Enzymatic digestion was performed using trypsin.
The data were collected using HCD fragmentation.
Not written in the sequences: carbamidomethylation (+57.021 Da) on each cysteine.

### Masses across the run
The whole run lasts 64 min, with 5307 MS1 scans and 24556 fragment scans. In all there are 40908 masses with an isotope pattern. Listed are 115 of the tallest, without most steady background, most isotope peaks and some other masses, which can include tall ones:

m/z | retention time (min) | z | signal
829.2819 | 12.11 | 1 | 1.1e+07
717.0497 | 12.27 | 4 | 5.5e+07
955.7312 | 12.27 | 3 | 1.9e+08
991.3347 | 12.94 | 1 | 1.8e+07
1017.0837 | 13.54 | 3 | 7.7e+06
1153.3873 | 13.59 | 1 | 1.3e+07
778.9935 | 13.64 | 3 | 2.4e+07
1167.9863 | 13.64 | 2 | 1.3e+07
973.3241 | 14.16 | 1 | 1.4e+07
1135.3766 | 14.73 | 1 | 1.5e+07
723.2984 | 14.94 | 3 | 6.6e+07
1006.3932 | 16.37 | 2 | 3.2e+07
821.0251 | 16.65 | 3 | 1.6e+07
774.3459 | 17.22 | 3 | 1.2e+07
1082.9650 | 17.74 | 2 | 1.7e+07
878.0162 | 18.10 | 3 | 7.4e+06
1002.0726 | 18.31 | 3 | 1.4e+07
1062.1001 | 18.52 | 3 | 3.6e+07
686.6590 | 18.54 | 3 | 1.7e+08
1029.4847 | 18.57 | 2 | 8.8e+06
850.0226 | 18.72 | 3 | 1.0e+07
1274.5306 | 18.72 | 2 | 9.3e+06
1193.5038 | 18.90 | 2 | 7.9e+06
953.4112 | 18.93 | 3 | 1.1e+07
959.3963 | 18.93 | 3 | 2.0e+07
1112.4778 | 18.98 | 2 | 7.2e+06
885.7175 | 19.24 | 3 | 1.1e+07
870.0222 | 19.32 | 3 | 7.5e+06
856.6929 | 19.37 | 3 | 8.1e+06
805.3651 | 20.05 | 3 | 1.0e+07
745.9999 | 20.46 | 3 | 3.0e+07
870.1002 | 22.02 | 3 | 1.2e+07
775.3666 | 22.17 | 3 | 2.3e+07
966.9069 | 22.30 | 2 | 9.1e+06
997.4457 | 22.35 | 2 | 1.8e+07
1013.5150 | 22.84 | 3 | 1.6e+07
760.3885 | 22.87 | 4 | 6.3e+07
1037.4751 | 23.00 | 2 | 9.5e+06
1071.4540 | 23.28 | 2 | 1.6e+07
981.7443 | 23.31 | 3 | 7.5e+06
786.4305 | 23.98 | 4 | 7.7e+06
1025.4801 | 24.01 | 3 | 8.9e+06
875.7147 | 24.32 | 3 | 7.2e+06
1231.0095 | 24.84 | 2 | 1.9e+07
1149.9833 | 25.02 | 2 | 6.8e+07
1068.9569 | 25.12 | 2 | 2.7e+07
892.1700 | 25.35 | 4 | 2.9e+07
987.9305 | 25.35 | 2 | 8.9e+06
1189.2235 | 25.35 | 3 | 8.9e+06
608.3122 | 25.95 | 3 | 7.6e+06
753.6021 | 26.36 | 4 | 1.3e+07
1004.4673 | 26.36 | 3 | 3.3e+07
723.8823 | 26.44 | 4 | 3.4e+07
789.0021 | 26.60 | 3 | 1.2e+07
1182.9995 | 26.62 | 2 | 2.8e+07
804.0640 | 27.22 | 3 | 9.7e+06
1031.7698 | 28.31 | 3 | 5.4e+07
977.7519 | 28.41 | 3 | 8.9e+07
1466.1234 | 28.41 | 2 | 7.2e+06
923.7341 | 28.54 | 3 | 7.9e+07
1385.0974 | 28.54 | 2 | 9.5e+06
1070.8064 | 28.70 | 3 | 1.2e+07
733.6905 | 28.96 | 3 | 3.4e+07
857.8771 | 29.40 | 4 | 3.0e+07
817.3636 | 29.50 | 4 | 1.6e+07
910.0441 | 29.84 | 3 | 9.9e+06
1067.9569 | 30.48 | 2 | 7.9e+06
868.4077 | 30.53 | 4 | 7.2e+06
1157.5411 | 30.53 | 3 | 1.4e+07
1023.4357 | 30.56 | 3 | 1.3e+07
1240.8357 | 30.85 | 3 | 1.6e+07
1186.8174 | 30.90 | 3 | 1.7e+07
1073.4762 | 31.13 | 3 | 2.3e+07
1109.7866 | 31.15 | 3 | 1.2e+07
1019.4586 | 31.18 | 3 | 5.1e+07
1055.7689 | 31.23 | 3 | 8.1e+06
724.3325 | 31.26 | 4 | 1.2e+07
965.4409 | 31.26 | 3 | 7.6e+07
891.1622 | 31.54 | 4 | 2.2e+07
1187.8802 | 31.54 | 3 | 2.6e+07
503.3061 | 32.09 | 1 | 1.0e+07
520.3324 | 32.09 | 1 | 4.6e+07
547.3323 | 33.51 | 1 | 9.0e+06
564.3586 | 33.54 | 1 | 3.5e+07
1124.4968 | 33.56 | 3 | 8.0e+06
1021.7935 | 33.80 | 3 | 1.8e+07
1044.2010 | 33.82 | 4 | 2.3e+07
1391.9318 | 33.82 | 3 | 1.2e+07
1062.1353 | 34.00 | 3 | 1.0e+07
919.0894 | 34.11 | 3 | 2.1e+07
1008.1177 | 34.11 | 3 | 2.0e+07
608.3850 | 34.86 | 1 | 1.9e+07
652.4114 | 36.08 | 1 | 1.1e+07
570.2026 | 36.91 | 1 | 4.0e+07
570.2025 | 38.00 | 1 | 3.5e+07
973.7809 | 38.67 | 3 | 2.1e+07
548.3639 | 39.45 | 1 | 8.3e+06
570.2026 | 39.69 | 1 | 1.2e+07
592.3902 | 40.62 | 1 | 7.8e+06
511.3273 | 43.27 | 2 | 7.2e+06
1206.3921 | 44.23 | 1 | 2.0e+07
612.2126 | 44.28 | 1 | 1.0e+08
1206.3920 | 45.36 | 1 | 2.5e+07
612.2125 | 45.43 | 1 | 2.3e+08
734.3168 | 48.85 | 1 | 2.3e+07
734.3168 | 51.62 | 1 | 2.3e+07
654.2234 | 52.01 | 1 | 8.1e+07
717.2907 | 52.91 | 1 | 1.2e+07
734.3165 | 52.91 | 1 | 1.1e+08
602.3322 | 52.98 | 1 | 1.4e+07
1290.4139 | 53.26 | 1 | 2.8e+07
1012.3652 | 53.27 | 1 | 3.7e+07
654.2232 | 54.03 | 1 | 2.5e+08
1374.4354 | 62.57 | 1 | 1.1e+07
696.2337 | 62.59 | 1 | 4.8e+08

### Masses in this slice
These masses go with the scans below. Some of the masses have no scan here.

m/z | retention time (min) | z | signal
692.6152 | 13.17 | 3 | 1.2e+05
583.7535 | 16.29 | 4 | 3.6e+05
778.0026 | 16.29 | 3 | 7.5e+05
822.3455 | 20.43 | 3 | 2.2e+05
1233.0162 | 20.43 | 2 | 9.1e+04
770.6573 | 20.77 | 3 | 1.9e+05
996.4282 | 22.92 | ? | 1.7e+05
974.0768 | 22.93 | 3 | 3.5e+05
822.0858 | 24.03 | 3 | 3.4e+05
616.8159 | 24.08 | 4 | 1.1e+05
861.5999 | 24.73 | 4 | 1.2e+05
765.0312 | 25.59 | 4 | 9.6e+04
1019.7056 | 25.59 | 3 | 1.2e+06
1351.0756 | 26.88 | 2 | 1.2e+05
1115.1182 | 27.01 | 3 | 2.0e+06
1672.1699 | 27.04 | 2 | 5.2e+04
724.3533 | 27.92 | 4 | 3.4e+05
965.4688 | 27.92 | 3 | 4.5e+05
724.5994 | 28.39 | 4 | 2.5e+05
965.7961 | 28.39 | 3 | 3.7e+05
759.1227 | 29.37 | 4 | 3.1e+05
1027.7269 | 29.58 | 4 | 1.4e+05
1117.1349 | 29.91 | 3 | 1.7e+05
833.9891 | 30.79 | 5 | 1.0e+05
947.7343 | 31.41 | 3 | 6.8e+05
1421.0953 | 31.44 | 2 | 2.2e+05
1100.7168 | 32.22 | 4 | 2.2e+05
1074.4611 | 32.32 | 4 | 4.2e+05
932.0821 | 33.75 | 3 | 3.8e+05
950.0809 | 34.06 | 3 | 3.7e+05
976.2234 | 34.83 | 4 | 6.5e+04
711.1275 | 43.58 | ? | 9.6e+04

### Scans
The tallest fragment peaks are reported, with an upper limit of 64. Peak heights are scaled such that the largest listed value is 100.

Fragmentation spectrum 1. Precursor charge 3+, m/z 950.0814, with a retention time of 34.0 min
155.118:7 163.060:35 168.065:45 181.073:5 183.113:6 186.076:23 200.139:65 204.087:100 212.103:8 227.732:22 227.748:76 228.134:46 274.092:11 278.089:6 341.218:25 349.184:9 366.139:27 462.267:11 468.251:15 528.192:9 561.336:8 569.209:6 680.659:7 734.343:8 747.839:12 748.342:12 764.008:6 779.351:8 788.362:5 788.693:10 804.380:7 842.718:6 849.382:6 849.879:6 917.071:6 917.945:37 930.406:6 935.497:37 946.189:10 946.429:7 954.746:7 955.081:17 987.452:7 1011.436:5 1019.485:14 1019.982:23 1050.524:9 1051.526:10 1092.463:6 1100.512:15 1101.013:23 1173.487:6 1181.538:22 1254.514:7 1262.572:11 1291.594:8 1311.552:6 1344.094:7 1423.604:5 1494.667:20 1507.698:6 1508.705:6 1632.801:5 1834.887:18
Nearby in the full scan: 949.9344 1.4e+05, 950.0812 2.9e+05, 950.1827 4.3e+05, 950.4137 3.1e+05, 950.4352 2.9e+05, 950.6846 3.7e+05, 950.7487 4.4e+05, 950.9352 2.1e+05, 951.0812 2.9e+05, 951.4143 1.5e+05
Plausible peptides:
1. NILPGMNISCTFHK carrying about 1216 Da of N-glycan of unsettled composition [90%]
Peak labels:
779.35 → y6+
1291.59 → y11+
228.13 → b2+
341.22 → b3+
1100.51 → b10+
734.34 → b13-H2O++
200.14 → a2+
168.07 → oxonium HexNAc-2H2O
186.08 → oxonium HexNAc-H2O
204.09 → oxonium HexNAc
366.14 → oxonium HexHexNAc
528.19 → oxonium Hex2HexNAc
917.95 → Y1++
1019.49 → Y2++
1181.54 → Y4++
1262.57 → Y5++
1834.89 → Y1+
1019.98 → Y2++ 13C

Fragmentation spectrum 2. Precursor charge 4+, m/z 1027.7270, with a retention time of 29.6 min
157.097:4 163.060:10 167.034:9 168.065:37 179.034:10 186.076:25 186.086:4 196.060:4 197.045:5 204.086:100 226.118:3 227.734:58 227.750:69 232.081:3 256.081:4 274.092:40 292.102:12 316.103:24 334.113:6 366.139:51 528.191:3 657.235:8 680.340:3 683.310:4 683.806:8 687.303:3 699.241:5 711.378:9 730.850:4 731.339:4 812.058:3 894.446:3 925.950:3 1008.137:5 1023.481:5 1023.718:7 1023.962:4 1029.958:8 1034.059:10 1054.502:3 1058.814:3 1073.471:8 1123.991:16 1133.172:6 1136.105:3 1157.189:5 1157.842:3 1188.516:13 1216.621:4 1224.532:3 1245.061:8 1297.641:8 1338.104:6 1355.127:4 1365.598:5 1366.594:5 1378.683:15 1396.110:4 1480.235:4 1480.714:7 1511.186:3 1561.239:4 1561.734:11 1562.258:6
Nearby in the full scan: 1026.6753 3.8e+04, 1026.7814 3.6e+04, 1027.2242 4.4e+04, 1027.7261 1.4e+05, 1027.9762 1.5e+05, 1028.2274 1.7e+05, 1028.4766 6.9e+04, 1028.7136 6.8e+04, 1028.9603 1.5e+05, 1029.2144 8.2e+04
Plausible peptides:
1. LAAAQGQAPQGPTQDGGALETSPQEDEPRGEEPDMTSVSR [60%]
Peak labels:
680.34 → y6+
730.85 → y13++
1029.96 → y18++
1073.47 → y19++
1123.99 → y20++
1188.52 → y21++
1245.06 → y22++
1133.17 → y32+++
711.38 → b8+

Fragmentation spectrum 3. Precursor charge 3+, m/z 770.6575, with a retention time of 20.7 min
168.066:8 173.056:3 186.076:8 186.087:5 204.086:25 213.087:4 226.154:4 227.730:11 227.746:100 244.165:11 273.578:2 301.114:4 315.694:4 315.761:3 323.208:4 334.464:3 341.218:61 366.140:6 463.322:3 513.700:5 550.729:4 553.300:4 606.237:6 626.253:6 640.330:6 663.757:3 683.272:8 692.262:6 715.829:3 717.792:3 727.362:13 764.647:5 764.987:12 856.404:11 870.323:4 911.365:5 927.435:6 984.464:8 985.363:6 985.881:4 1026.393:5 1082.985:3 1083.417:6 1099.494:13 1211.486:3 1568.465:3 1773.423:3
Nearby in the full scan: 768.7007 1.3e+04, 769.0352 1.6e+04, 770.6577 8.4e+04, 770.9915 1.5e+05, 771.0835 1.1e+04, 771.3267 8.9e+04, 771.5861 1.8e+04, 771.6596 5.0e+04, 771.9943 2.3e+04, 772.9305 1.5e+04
Plausible peptides:
1. ASSEHNGPMDGQN(deam)GAESSPDPPK [99%]
Peak labels:
244.17 → y2+
341.22 → y3+
553.30 → y5+
640.33 → y6+
727.36 → y7+
856.40 → y8+
927.44 → y9+
984.46 → y10+
1099.49 → y11+
626.25 → b6+
683.27 → b7+
911.37 → b9+
1026.39 → b10+
513.70 → b10++
1083.42 → b11+
1211.49 → b12+
606.24 → b12++
663.76 → b13++
692.26 → b14++
985.36 → b20++
226.15 → y2-H2O+
323.21 → y3-H2O+
870.32 → b18-H2O++
764.65 → prec-H2O+++
764.99 → prec-NH3+++
173.06 → internal DG
186.09 → internal GQ
213.09 → internal PD
301.11 → internal DGQ

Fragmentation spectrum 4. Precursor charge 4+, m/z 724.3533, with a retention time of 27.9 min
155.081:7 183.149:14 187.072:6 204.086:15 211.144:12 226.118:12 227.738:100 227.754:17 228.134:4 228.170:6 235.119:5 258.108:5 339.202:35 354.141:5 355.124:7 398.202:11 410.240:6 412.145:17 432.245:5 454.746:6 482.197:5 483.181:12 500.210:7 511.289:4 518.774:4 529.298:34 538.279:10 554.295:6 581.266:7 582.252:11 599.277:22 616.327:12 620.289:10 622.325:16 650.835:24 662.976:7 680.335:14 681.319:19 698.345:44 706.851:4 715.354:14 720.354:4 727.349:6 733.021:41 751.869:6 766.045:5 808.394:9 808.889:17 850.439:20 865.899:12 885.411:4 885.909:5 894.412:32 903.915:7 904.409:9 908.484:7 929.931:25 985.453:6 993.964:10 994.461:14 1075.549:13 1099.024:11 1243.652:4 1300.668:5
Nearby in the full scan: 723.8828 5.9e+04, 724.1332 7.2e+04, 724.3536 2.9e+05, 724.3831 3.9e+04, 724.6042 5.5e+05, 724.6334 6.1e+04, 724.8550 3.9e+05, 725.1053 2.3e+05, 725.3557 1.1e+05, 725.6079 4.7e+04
Plausible peptides:
1. QENGAVVPLQAGDGEEGPAPQPHSPPSTK [99%]
Peak labels:
432.25 → y4+
529.30 → y5+
616.33 → y6+
850.44 → y8+
1075.55 → y10+
538.28 → y10++
1243.65 → y12+
622.33 → y12++
1300.67 → y13+
650.84 → y13++
715.35 → y14++
808.39 → y16++
865.90 → y17++
894.41 → y18++
929.93 → y19++
620.29 → y19+++
993.96 → y20++
662.98 → y20+++
1099.02 → y22++
733.02 → y22+++
766.05 → y23+++
258.11 → b2+
500.21 → b5+
599.28 → b6+
698.35 → b7+
908.48 → b9+
511.29 → y5-H2O+
885.41 → y18-H2O++
985.45 → y20-NH3++
354.14 → b3-H2O+
355.12 → b3-NH3+
412.15 → b4-NH3+
482.20 → b5-H2O+
483.18 → b5-NH3+
581.27 → b6-H2O+
582.25 → b6-NH3+
680.34 → b7-H2O+
681.32 → b7-NH3+
155.08 → internal GP
183.15 → internal PL-CO
187.07 → internal GE
211.14 → internal PL
226.12 → internal PQ
228.13 → internal GAV
235.12 → internal PH
339.20 → internal PLQ
410.24 → internal PLQA
885.91 → y18-H2O++ 13C
994.46 → y20++ 13C

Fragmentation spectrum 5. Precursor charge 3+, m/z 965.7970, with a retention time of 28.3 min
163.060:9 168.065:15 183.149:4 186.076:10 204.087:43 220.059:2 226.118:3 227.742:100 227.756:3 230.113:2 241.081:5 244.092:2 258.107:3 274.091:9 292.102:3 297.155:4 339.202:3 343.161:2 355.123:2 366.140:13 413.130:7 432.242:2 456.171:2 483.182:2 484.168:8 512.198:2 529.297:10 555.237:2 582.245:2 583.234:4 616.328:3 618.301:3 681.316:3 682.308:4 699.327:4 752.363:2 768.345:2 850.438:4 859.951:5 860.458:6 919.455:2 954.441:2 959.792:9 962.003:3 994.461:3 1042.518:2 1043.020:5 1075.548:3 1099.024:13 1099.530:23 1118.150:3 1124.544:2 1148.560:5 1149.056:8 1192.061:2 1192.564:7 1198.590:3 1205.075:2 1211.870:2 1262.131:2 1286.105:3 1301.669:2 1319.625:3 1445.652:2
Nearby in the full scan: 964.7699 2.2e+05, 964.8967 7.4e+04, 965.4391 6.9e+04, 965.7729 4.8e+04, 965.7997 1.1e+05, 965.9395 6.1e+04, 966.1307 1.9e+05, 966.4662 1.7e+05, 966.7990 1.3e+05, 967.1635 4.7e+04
Compared with scan 4, the neutral mass is about 0.99 Da heavier. The peaks in common include that scan's b2+, y4+, y5+, y6+, y8+, y10+ and y22++. Shifted by that mass: scan 4's b7+ to 699.33.
Plausible peptides:
1. QEN(deam)GAVVPLQAGDGEEGPAPQPHSPPSTK [90%]
Peak labels:
432.24 → y4+
529.30 → y5+
616.33 → y6+
850.44 → y8+
1075.55 → y10+
1099.02 → y22++
1148.56 → y23++
1262.13 → y26++
1319.63 → y27++
258.11 → b2+
699.33 → b7+
241.08 → b2-NH3+
355.12 → b3-H2O+
413.13 → b4-NH3+
483.18 → b5-H2O+
484.17 → b5-NH3+
582.25 → b6-H2O+
583.23 → b6-NH3+
681.32 → b7-H2O+
682.31 → b7-NH3+
230.11 → a2+
959.79 → prec-H2O+++
226.12 → internal GPA
244.09 → internal N(deam)GA
297.16 → internal APQ
339.20 → internal PLQ
343.16 → internal N(deam)GAV
1099.53 → y22++ 13C
1149.06 → y23++ 13C

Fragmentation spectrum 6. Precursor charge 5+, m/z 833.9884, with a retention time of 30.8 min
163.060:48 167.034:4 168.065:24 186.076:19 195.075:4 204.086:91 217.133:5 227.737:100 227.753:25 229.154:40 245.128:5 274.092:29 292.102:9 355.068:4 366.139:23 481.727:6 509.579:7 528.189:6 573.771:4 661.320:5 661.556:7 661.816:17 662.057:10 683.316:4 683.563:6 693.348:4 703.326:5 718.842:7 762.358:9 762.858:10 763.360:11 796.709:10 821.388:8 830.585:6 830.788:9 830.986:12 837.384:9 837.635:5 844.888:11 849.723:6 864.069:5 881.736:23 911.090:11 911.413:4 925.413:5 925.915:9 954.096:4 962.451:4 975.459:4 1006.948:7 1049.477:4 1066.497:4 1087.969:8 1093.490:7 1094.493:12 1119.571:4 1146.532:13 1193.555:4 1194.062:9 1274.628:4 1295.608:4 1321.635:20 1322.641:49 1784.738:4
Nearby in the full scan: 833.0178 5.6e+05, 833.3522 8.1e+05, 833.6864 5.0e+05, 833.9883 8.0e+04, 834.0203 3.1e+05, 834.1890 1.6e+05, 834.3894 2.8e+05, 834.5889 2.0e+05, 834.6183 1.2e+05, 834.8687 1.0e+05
Plausible peptides:
1. NPGSTNHIPFLEESPCGSQNSSEHSVVKPSPGDSSGSLSR [60%]
Peak labels:
693.35 → y7+
962.45 → y10+
481.73 → y10++
1049.48 → y11+
1146.53 → y12+
573.77 → y12++
1274.63 → y13+
1193.56 → y24++
881.74 → y26+++
821.39 → b8+
718.84 → b13++
762.36 → b14++
195.08 → b2-NH3+
830.59 → prec-NH3^5
762.86 → b14++ 13C
763.36 → b14++ 13C2
830.79 → prec-NH3^5 13C
830.99 → prec-NH3^5 13C2
1194.06 → y24++ 13C

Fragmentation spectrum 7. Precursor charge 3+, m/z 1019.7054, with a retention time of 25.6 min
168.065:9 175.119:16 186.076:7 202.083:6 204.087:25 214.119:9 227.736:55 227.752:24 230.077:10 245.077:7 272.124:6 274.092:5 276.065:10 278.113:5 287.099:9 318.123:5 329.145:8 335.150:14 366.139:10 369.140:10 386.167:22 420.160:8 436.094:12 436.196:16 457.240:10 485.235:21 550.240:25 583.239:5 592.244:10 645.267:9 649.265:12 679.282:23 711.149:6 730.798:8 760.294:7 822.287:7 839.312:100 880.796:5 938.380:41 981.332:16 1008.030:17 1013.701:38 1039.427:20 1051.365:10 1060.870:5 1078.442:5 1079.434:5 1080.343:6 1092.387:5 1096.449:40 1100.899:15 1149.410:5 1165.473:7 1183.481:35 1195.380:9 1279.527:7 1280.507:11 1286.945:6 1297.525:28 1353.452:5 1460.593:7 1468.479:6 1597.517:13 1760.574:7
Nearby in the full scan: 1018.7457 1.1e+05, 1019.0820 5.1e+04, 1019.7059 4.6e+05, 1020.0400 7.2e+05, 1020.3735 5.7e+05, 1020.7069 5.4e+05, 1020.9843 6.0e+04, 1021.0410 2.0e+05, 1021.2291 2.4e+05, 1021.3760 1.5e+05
Plausible peptides:
1. VNDGVCDCCDGTDEYNSGTVCENTCR [99%]
Peak labels:
175.12 → y1+
335.15 → y2+
436.20 → y3+
550.24 → y4+
679.28 → y5+
839.31 → y6+
420.16 → y6++
938.38 → y7+
1039.43 → y8+
1096.45 → y9+
1183.48 → y10+
592.24 → y10++
1297.53 → y11+
649.27 → y11++
1460.59 → y12+
730.80 → y12++
1149.41 → y19++
1286.95 → y21++
214.12 → b2+
329.15 → b3+
386.17 → b4+
485.24 → b5+
645.27 → b6+
760.29 → b7+
1080.34 → b9+
1195.38 → b10+
1353.45 → b12+
1468.48 → b13+
1597.52 → b14+
1760.57 → b15+
318.12 → y2-NH3+
822.29 → y6-NH3+
1078.44 → y9-H2O+
1165.47 → y10-H2O+
583.24 → y10-H2O++
1280.51 → y11-NH3+
369.14 → b4-NH3+
457.24 → a5+
1013.70 → prec-H2O+++
202.08 → internal NS
230.08 → internal ND
245.08 → internal DE
272.12 → internal DGV
276.07 → internal CD
278.11 → internal YN
287.10 → internal NDG
436.09 → internal CDC

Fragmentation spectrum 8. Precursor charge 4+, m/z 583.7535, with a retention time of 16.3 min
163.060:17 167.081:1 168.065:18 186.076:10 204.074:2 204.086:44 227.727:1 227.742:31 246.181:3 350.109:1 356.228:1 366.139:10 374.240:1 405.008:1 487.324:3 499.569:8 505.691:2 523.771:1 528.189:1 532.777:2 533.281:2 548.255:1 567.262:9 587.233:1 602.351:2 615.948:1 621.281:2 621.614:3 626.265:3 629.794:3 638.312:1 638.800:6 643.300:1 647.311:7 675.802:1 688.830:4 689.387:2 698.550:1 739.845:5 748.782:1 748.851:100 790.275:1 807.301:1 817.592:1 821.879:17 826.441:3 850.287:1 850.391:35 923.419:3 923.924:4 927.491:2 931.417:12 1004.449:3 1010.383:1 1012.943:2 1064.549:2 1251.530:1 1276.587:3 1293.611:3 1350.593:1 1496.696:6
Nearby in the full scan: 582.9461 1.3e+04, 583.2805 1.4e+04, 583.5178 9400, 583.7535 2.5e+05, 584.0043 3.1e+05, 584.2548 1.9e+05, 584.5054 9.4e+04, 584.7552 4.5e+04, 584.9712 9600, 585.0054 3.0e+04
Plausible peptides:
1. DN(HexNAc2Hex3Fuc1)HTHSDIQVK [90%]
Peak labels:
246.18 → y2+
374.24 → y3+
487.32 → y4+
602.35 → y5+
689.39 → y6+
826.44 → y7+
927.49 → y8+
1064.55 → y9+
532.78 → y9++
807.30 → b7+
356.23 → y3-H2O+
523.77 → y9-H2O++
350.11 → b3-NH3+
587.23 → b5-H2O+
790.28 → b7-NH3+
168.07 → oxonium HexNAc-2H2O
186.08 → oxonium HexNAc-H2O
204.09 → oxonium HexNAc
366.14 → oxonium HexHexNAc
499.57 → Y1+++
528.19 → oxonium Hex2HexNAc
548.26 → Y1+Fuc+++
567.26 → Y2+++
615.95 → Y2+Fuc+++
621.28 → Y3+++
647.31 → Y0++
748.85 → Y1++
821.88 → Y1+Fuc++
850.39 → Y2++
923.42 → Y2+Fuc++
931.42 → Y3++
1293.61 → Y0+
1496.70 → Y1+
533.28 → y9++ 13C
621.61 → Y3+++ 13C
923.92 → Y2+Fuc++ 13C

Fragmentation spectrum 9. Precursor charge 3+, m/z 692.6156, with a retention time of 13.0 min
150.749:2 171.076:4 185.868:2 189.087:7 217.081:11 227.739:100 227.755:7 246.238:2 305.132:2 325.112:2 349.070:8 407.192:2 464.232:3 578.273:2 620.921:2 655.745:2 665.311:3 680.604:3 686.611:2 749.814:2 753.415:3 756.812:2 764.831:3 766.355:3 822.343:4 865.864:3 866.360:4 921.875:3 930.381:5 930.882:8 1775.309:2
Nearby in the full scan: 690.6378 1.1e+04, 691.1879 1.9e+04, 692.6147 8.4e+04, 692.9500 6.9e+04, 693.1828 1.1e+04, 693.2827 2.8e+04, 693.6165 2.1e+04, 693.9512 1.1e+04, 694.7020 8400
Plausible peptides:
1. SEESN(deam)GKDSSCQTSNSTEK [90%]
Peak labels:
464.23 → y4+
578.27 → y5+
665.31 → y6+
766.36 → y7+
764.83 → y14++
822.34 → y15++
865.86 → y16++
930.38 → y17++
217.08 → b2+
655.75 → b12++
921.88 → y17-NH3++
189.09 → a2+
686.61 → prec-H2O+++
866.36 → y16++ 13C
930.88 → y17++ 13C

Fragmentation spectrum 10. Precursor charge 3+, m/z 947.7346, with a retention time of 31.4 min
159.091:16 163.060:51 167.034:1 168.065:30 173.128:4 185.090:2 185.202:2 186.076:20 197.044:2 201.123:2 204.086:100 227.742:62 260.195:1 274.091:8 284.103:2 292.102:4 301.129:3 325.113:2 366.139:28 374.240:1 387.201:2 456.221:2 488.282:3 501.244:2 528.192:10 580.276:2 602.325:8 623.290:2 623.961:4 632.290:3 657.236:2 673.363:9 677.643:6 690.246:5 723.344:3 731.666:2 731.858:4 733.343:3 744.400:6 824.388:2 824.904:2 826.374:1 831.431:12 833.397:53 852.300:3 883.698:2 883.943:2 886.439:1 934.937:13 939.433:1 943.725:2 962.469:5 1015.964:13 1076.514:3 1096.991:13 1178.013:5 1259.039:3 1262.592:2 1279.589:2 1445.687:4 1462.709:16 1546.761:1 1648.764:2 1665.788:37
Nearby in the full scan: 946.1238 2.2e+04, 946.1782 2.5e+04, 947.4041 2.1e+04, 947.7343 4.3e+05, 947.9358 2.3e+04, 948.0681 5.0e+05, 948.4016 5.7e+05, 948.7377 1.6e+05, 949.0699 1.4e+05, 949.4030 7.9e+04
Plausible peptides:
1. SLWNMSAANNNIK, glycosylated (about 1378 Da of glycan, composition uncertain) [90%]
Peak labels:
260.20 → y2+
374.24 → y3+
488.28 → y4+
602.33 → y5+
673.36 → y6+
744.40 → y7+
831.43 → y8+
962.47 → y9+
1076.51 → y10+
1262.59 → y11+
201.12 → b2+
387.20 → b3+
501.24 → b4+
632.29 → b5+
623.29 → y11-NH3++
173.13 → a2+
168.07 → oxonium HexNAc-2H2O
186.08 → oxonium HexNAc-H2O
204.09 → oxonium HexNAc
366.14 → oxonium HexHexNAc
528.19 → oxonium Hex2HexNAc
677.64 → Y3+++
731.67 → Y4+++
731.86 → Y0++
833.40 → Y1++
934.94 → Y2++
1015.96 → Y3++
1096.99 → Y4++
1178.01 → Y5++
1462.71 → Y0+
1665.79 → Y1+
301.13 → internal WN
456.22 → internal NNNI
159.09 → imm(W)

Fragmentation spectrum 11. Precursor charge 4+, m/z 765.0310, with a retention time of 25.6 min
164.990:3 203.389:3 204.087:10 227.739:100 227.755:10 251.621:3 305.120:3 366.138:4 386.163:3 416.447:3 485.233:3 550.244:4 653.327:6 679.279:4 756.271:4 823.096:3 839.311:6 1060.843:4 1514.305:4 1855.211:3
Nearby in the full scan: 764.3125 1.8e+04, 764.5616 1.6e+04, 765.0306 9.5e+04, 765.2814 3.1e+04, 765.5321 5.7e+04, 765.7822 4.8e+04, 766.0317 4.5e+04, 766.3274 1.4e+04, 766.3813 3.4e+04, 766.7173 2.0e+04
The same neutral mass as scan 7, at another charge and at about the same time. Shared peaks include that scan's b4+, b5+, y4+, y5+ and y6+.
Plausible peptides:
1. VNDGVCDCCDGTDEYNSGTVCENTCR [60%]
Peak labels:
550.24 → y4+
679.28 → y5+
839.31 → y6+
386.16 → b4+
485.23 → b5+

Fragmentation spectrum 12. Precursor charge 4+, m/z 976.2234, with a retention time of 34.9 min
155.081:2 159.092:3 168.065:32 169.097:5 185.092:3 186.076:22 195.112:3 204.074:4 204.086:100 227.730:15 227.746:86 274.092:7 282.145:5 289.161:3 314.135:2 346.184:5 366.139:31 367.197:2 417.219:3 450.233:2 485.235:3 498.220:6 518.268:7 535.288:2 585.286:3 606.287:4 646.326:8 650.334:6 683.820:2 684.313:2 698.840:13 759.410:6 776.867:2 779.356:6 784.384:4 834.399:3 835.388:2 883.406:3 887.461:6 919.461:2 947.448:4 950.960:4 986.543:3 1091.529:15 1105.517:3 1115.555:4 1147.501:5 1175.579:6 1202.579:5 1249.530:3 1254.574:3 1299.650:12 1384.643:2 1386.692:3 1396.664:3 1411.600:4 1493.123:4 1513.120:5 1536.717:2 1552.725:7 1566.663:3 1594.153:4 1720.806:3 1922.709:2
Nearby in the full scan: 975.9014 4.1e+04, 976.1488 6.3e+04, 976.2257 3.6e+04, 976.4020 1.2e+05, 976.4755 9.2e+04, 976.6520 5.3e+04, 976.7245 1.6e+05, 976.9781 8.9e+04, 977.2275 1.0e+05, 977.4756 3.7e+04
Plausible peptides:
1. QYLNSPPSPGVEDPAPAPPSPGVCTSPSEVQLQTAGGGR [90%]
Peak labels:
289.16 → y3+
346.18 → y4+
417.22 → y5+
518.27 → y6+
646.33 → y7+
759.41 → y8+
887.46 → y9+
986.54 → y10+
1299.65 → y13+
650.33 → y13++
1386.69 → y14+
950.96 → y19++
1091.53 → y22++
1175.58 → y24++
606.29 → b5+
1384.64 → b13+
1552.73 → b15+
1720.81 → b17+
1202.58 → y25-NH3++

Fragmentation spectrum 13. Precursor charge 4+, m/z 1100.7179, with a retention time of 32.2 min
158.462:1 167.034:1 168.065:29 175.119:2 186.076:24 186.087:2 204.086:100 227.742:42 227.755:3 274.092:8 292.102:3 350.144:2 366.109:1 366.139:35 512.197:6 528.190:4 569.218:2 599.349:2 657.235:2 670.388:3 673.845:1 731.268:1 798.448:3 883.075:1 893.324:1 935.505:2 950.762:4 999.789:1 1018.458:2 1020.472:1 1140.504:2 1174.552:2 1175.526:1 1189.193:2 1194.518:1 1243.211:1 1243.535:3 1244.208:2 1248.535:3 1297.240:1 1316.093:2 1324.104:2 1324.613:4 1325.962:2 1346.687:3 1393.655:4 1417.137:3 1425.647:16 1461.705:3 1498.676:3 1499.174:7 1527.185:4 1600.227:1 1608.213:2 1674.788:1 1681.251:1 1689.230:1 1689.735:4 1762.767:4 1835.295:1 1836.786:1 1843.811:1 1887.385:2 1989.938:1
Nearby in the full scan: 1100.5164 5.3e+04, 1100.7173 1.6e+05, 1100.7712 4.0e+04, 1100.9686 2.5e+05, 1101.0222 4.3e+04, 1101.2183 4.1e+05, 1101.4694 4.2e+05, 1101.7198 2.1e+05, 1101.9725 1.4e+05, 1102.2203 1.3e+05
Plausible peptides:
1. ANDSDQGANAEIDYTFHQAPEVVR plus an N-glycan near 1753 Da; its composition is open [90%]
Peak labels:
175.12 → y1+
599.35 → y5+
670.39 → y6+
798.45 → y7+
935.51 → y8+
1346.69 → y11+
673.85 → y11++
1461.71 → y12+
186.09 → b2+
168.07 → oxonium HexNAc-2H2O
186.08 → oxonium HexNAc-H2O
204.09 → oxonium HexNAc
366.14 → oxonium HexHexNAc
512.20 → oxonium HexHexNAcFuc
528.19 → oxonium Hex2HexNAc
883.08 → Y0+++
950.76 → Y1+++
1018.46 → Y2+++
1324.10 → Y0++
1425.65 → Y1++
1498.68 → Y1+Fuc++
1527.19 → Y2++
1600.23 → Y2+Fuc++
1608.21 → Y3++
1689.23 → Y4++
1324.61 → Y0++ 13C
1499.17 → Y1+Fuc++ 13C
1689.74 → Y4++ 13C

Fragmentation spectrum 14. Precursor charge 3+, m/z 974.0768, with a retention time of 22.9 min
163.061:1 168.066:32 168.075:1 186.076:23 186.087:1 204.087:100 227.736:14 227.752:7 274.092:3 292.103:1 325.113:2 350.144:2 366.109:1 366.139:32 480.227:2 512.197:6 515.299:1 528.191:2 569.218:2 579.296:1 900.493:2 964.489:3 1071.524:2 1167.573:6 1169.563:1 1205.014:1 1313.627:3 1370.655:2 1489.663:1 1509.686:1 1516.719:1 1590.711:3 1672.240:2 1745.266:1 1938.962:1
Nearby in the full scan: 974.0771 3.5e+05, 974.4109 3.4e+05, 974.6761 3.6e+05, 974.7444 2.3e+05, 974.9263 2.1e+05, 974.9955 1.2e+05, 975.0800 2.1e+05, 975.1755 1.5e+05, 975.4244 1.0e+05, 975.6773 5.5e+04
Plausible peptides:
1. NATVVWM(ox)K carrying about 1956 Da of N-glycan of unsettled composition [90%]
Peak labels:
480.23 → y3+
579.30 → y4+
186.09 → b2+
515.30 → y4-CH4SO+
168.08 → b2-H2O+
168.07 → oxonium HexNAc-2H2O
186.08 → oxonium HexNAc-H2O
204.09 → oxonium HexNAc
366.14 → oxonium HexHexNAc
512.20 → oxonium HexHexNAcFuc
528.19 → oxonium Hex2HexNAc
964.49 → Y0+
1167.57 → Y1+
1313.63 → Y1+Fuc+
1370.66 → Y2+
1516.72 → Y2+Fuc+

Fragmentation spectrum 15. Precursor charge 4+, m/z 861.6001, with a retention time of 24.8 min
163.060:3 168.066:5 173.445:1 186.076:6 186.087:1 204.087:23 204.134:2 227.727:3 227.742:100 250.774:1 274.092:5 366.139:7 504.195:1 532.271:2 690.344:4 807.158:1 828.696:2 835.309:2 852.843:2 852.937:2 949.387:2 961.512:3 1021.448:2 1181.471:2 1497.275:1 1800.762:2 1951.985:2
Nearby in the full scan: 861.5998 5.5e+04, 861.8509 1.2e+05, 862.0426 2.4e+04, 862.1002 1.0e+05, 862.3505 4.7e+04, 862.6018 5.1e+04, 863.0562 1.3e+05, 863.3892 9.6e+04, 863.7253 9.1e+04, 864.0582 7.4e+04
Plausible peptides:
1. EGGGDSSASSPTEEEQEQGEISACSDEGTAQEGK [60%]
Peak labels:
204.13 → y2+
532.27 → y5+
690.34 → y7+
1021.45 → y10+
1181.47 → y11+
835.31 → b10+

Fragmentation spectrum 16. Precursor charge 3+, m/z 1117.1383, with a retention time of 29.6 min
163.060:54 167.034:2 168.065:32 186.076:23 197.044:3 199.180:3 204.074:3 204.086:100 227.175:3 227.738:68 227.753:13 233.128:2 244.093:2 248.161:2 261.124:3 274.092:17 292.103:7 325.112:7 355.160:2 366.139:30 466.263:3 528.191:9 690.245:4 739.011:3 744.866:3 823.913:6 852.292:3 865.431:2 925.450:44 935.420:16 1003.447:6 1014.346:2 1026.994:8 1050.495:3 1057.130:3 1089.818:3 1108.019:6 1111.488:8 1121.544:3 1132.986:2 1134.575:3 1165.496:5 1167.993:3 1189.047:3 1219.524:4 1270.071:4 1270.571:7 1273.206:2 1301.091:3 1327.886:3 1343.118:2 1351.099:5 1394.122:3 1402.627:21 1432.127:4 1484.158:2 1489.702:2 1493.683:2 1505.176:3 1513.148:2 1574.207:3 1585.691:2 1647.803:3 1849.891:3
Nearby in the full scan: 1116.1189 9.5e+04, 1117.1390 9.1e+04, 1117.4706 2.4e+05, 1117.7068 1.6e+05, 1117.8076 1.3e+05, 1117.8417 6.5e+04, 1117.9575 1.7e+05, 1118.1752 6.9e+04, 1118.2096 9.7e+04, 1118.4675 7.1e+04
Plausible peptides: no reliable match

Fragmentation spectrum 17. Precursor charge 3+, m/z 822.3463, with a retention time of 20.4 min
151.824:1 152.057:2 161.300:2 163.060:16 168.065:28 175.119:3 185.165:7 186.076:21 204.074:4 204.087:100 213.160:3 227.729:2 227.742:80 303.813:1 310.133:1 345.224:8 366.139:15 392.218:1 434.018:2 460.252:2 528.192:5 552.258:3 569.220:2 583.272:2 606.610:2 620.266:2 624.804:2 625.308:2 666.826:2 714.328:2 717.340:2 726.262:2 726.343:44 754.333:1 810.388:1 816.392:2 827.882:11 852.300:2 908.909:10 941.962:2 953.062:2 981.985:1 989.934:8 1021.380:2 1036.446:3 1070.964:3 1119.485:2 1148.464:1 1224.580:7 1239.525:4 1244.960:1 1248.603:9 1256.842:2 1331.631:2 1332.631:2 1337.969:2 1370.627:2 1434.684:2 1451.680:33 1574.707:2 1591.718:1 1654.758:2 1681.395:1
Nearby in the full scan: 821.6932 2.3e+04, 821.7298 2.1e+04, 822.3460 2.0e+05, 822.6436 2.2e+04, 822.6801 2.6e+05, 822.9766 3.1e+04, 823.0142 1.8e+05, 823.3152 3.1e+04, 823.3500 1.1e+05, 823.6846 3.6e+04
Plausible peptides:
1. IVSNNCTDGLR with an N-glycan of composition HexNAc2Hex5 (+1216.423 Da); the site is not settled [90%]
Peak labels:
175.12 → y1+
345.22 → y3+
460.25 → y4+
1036.45 → y9+
213.16 → b2+
185.17 → a2+
168.07 → oxonium HexNAc-2H2O
186.08 → oxonium HexNAc-H2O
204.09 → oxonium HexNAc
366.14 → oxonium HexHexNAc
528.19 → oxonium Hex2HexNAc
552.26 → Y2+++
624.80 → Y0++
726.34 → Y1++
827.88 → Y2++
908.91 → Y3++
989.93 → Y4++
1070.96 → Y5++
1248.60 → Y0+
1451.68 → Y1+
1654.76 → Y2+
625.31 → Y0++ 13C

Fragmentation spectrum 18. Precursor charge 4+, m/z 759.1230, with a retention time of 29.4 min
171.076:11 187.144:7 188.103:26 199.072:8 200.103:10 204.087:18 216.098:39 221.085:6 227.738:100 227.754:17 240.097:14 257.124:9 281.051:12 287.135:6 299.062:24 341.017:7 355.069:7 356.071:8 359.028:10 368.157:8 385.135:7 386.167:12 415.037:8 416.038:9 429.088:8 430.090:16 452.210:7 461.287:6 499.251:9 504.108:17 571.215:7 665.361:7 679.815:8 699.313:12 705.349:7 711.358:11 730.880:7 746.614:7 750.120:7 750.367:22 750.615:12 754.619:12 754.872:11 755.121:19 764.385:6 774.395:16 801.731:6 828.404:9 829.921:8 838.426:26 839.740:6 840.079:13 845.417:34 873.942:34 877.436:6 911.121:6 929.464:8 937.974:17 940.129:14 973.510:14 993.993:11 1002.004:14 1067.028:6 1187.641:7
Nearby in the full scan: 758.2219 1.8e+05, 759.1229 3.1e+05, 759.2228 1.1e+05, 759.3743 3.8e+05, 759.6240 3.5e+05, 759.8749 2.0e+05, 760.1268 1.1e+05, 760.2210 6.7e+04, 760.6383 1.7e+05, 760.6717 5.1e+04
Plausible peptides:
1. NTSTINNGTQQQAQSMAATIKPGDDWKK [99%]
Peak labels:
461.29 → y3+
845.42 → y7+
973.51 → y8+
1187.64 → y10+
665.36 → y12++
730.88 → y13++
774.40 → y14++
838.43 → y15++
873.94 → y16++
937.97 → y17++
1002.00 → y18++
801.73 → y22+++
839.74 → y23+++
877.44 → y24+++
911.12 → y25+++
940.13 → y26+++
705.35 → y26++++
216.10 → b2+
829.92 → y15-NH3++
929.46 → y17-NH3++
199.07 → b2-NH3+
386.17 → b4-H2O+
499.25 → b5-H2O+
188.10 → a2+
754.62 → prec-H2O++++
754.87 → prec-NH3++++
200.10 → internal QA
257.12 → internal QQ
287.14 → internal GTQ
385.14 → internal PGDD
571.22 → internal PGDDW
699.31 → internal PGDDWK
755.12 → prec-NH3++++ 13C
840.08 → y23+++ 13C

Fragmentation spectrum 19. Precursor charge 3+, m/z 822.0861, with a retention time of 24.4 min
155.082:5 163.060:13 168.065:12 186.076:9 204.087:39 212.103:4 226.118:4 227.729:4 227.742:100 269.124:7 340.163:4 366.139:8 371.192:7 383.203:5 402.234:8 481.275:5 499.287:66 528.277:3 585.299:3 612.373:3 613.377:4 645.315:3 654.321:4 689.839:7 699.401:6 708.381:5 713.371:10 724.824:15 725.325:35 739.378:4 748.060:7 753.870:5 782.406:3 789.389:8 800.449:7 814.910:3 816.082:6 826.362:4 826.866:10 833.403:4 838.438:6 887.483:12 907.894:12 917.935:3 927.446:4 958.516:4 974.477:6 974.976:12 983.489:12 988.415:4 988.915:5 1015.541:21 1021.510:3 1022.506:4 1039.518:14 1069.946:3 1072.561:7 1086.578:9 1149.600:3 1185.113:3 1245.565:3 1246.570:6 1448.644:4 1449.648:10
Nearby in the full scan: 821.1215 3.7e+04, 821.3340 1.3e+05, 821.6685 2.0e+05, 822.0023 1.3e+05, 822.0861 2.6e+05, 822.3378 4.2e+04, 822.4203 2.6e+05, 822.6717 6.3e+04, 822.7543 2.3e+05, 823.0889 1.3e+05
Plausible peptides:
1. KTGSPGGPGVGGSPGGGAAGASTSLPPSAK [99%]
Peak labels:
402.23 → y4+
499.29 → y5+
612.37 → y6+
699.40 → y7+
800.45 → y8+
887.48 → y9+
958.52 → y10+
1015.54 → y11+
1086.58 → y12+
713.37 → y17++
528.28 → b6+
585.30 → b7+
739.38 → b9+
838.44 → b10+
1039.52 → b13+
654.32 → b17++
689.84 → b18++
753.87 → b20++
789.39 → b21++
983.49 → b25++
481.28 → y5-H2O+
1021.51 → b13-H2O+
645.32 → b17-H2O++
917.94 → b24-H2O++
974.48 → b25-H2O++
974.98 → b25-NH3++
816.08 → prec-H2O+++
155.08 → internal PG
212.10 → internal PGG
269.12 → internal GGPG
340.16 → internal PGGGA
1022.51 → b13-H2O+ 13C

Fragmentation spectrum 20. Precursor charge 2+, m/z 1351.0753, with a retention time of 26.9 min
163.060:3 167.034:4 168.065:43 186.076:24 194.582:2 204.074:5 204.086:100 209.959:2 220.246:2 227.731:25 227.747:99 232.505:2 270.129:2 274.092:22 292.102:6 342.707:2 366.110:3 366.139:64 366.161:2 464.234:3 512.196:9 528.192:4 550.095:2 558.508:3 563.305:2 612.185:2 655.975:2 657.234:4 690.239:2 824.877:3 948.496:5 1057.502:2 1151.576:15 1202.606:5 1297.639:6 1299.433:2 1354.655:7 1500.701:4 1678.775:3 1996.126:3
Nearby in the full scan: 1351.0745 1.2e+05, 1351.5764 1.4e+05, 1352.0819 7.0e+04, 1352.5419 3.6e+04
Plausible peptides:
1. NATVVWMK, glycosylated (about 1753 Da of glycan, composition uncertain) [90%]
Peak labels:
464.23 → y3+
563.31 → y4+
168.07 → oxonium HexNAc-2H2O
186.08 → oxonium HexNAc-H2O
204.09 → oxonium HexNAc
366.14 → oxonium HexHexNAc
512.20 → oxonium HexHexNAcFuc
528.19 → oxonium Hex2HexNAc
948.50 → Y0+
1151.58 → Y1+
1297.64 → Y1+Fuc+
1354.66 → Y2+
1500.70 → Y2+Fuc+
1678.78 → Y4+

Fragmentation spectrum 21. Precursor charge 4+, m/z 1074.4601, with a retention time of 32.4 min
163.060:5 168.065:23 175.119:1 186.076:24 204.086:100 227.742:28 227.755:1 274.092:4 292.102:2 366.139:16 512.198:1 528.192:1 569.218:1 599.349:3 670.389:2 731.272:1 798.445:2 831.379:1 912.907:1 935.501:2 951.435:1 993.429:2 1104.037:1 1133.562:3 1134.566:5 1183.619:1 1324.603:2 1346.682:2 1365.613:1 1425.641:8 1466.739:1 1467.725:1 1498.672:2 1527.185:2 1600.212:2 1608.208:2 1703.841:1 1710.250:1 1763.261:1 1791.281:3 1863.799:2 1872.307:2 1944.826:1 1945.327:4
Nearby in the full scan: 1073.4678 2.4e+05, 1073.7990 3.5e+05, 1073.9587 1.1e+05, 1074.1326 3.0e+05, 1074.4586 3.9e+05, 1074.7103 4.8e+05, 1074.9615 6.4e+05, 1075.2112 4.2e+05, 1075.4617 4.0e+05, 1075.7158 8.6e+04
Plausible peptides:
1. ANDSDQGANAEIDYTFHQAPEVVR plus an N-glycan near 1648 Da; its composition is open [90%]
Peak labels:
175.12 → y1+
599.35 → y5+
670.39 → y6+
798.45 → y7+
935.50 → y8+
1183.62 → y10+
1346.68 → y11+
1703.84 → y14+
168.07 → oxonium HexNAc-2H2O
186.08 → oxonium HexNAc-H2O
204.09 → oxonium HexNAc
366.14 → oxonium HexHexNAc
512.20 → oxonium HexHexNAcFuc
528.19 → oxonium Hex2HexNAc
1425.64 → Y1++
1498.67 → Y1+Fuc++
1527.19 → Y2++
1600.21 → Y2+Fuc++
1608.21 → Y3++

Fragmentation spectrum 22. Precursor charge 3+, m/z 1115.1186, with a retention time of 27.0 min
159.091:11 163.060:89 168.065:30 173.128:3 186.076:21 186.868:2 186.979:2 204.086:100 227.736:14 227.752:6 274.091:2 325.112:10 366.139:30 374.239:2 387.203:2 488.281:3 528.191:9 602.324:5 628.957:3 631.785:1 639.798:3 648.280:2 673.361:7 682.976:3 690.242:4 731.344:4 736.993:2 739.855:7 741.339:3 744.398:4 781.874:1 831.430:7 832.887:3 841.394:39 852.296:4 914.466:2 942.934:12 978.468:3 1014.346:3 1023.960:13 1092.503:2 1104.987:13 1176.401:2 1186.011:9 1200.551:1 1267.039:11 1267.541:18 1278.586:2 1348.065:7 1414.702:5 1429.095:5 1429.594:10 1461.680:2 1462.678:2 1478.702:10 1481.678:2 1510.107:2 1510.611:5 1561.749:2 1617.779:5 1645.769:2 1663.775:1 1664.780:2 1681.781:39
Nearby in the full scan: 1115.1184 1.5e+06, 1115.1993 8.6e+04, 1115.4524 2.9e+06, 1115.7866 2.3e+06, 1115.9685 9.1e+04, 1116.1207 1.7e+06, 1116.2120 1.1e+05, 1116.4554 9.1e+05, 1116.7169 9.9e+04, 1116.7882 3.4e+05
Plausible peptides:
1. SLWNM(ox)SAANNNIK plus an N-glycan near 1865 Da; its composition is open [90%]
Peak labels:
374.24 → y3+
488.28 → y4+
602.32 → y5+
673.36 → y6+
744.40 → y7+
831.43 → y8+
978.47 → y9+
1092.50 → y10+
1278.59 → y11+
639.80 → y11++
387.20 → b3+
648.28 → b5+
914.47 → y9-CH4SO+
173.13 → a2+
168.07 → oxonium HexNAc-2H2O
186.08 → oxonium HexNAc-H2O
204.09 → oxonium HexNAc
366.14 → oxonium HexHexNAc
528.19 → oxonium Hex2HexNAc
628.96 → Y2+++
682.98 → Y3+++
736.99 → Y4+++
739.86 → Y0++
841.39 → Y1++
942.93 → Y2++
1023.96 → Y3++
1104.99 → Y4++
1186.01 → Y5++
1478.70 → Y0+
1681.78 → Y1+
159.09 → imm(W)

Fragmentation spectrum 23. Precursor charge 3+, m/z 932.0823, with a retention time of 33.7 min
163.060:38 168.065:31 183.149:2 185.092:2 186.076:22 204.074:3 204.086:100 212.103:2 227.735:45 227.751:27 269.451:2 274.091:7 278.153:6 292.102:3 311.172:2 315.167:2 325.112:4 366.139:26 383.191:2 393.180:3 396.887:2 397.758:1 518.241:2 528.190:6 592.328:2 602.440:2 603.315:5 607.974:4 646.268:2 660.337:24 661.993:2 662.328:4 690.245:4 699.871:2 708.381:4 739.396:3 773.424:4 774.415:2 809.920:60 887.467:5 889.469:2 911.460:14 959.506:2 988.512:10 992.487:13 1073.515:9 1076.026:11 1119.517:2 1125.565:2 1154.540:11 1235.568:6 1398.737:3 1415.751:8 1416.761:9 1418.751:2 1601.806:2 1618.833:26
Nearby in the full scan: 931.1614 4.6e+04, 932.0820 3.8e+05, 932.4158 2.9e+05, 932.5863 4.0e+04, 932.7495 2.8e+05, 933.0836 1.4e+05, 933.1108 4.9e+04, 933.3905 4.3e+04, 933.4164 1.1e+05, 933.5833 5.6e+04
Plausible peptides:
1. LSNITNIGPLDMK plus an N-glycan near 1378 Da; its composition is open [90%]
Peak labels:
278.15 → y2+
393.18 → y3+
603.32 → y5+
660.34 → y6+
773.42 → y7+
887.47 → y8+
988.51 → y9+
315.17 → b3+
739.40 → b7-NH3+
168.07 → oxonium HexNAc-2H2O
186.08 → oxonium HexNAc-H2O
204.09 → oxonium HexNAc
366.14 → oxonium HexHexNAc
528.19 → oxonium Hex2HexNAc
607.97 → Y2+++
661.99 → Y3+++
708.38 → Y0++
809.92 → Y1++
911.46 → Y2++
992.49 → Y3++
1073.52 → Y4++
1154.54 → Y5++
1415.75 → Y0+
1618.83 → Y1+
383.19 → internal GPLD
662.33 → Y3+++ 13C
1416.76 → Y0+ 13C

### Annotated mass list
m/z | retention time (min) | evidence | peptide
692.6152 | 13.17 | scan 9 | SEESN(deam)GKDSSCQTSNSTEK
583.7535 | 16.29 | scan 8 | DN(HexNAc2Hex3Fuc1)HTHSDIQVK
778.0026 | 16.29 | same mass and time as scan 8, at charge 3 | DN(HexNAc2Hex3Fuc1)HTHSDIQVK
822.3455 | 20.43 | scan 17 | IVSNNCTDGLR with an N-glycan of composition HexNAc2Hex5 (+1216.423 Da) (unlocalised)
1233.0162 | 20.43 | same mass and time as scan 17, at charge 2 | IVSNNCTDGLR + an N-glycan of composition HexNAc2Hex5 (+1216.423 Da) (site open)
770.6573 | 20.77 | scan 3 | ASSEHNGPMDGQN(deam)GAESSPDPPK
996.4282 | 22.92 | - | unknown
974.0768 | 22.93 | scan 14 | NATVVWM(ox)K with an N-glycan of about 1956 Da, composition not settled
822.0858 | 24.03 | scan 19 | KTGSPGGPGVGGSPGGGAAGASTSLPPSAK
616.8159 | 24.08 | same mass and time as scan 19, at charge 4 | KTGSPGGPGVGGSPGGGAAGASTSLPPSAK
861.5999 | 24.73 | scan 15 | EGGGDSSASSPTEEEQEQGEISACSDEGTAQEGK (uncertain)
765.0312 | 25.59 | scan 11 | VNDGVCDCCDGTDEYNSGTVCENTCR (uncertain)
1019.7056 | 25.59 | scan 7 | VNDGVCDCCDGTDEYNSGTVCENTCR
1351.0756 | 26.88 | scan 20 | NATVVWMK plus an N-glycan near 1753 Da; its composition is open
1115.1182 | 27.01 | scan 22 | SLWNM(ox)SAANNNIK, glycosylated (about 1865 Da of glycan, composition uncertain)
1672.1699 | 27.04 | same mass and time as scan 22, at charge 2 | SLWNM(ox)SAANNNIK carrying about 1865 Da of N-glycan of unsettled composition
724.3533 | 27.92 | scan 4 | QENGAVVPLQAGDGEEGPAPQPHSPPSTK
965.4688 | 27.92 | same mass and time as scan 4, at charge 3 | QENGAVVPLQAGDGEEGPAPQPHSPPSTK
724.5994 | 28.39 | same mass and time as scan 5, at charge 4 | QEN(deam)GAVVPLQAGDGEEGPAPQPHSPPSTK
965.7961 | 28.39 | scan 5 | QEN(deam)GAVVPLQAGDGEEGPAPQPHSPPSTK
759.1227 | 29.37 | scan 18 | NTSTINNGTQQQAQSMAATIKPGDDWKK
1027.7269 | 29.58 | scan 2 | LAAAQGQAPQGPTQDGGALETSPQEDEPRGEEPDMTSVSR (uncertain)
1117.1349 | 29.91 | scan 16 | unknown
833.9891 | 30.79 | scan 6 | NPGSTNHIPFLEESPCGSQNSSEHSVVKPSPGDSSGSLSR (uncertain)
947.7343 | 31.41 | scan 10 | SLWNMSAANNNIK, glycosylated (about 1378 Da of glycan, composition uncertain)
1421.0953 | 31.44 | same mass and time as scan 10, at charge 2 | SLWNMSAANNNIK with an N-glycan of about 1378 Da, composition not settled
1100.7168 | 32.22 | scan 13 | ANDSDQGANAEIDYTFHQAPEVVR plus an N-glycan near 1753 Da; its composition is open
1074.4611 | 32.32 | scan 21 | ANDSDQGANAEIDYTFHQAPEVVR plus an N-glycan near 1648 Da; its composition is open
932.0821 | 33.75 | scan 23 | LSNITNIGPLDMK with an N-glycan of about 1378 Da, composition not settled
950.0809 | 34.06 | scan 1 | NILPGMNISCTFHK, glycosylated (about 1216 Da of glycan, composition uncertain)
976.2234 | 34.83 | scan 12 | QYLNSPPSPGVEDPAPAPPSPGVCTSPSEVQLQTAGGGR
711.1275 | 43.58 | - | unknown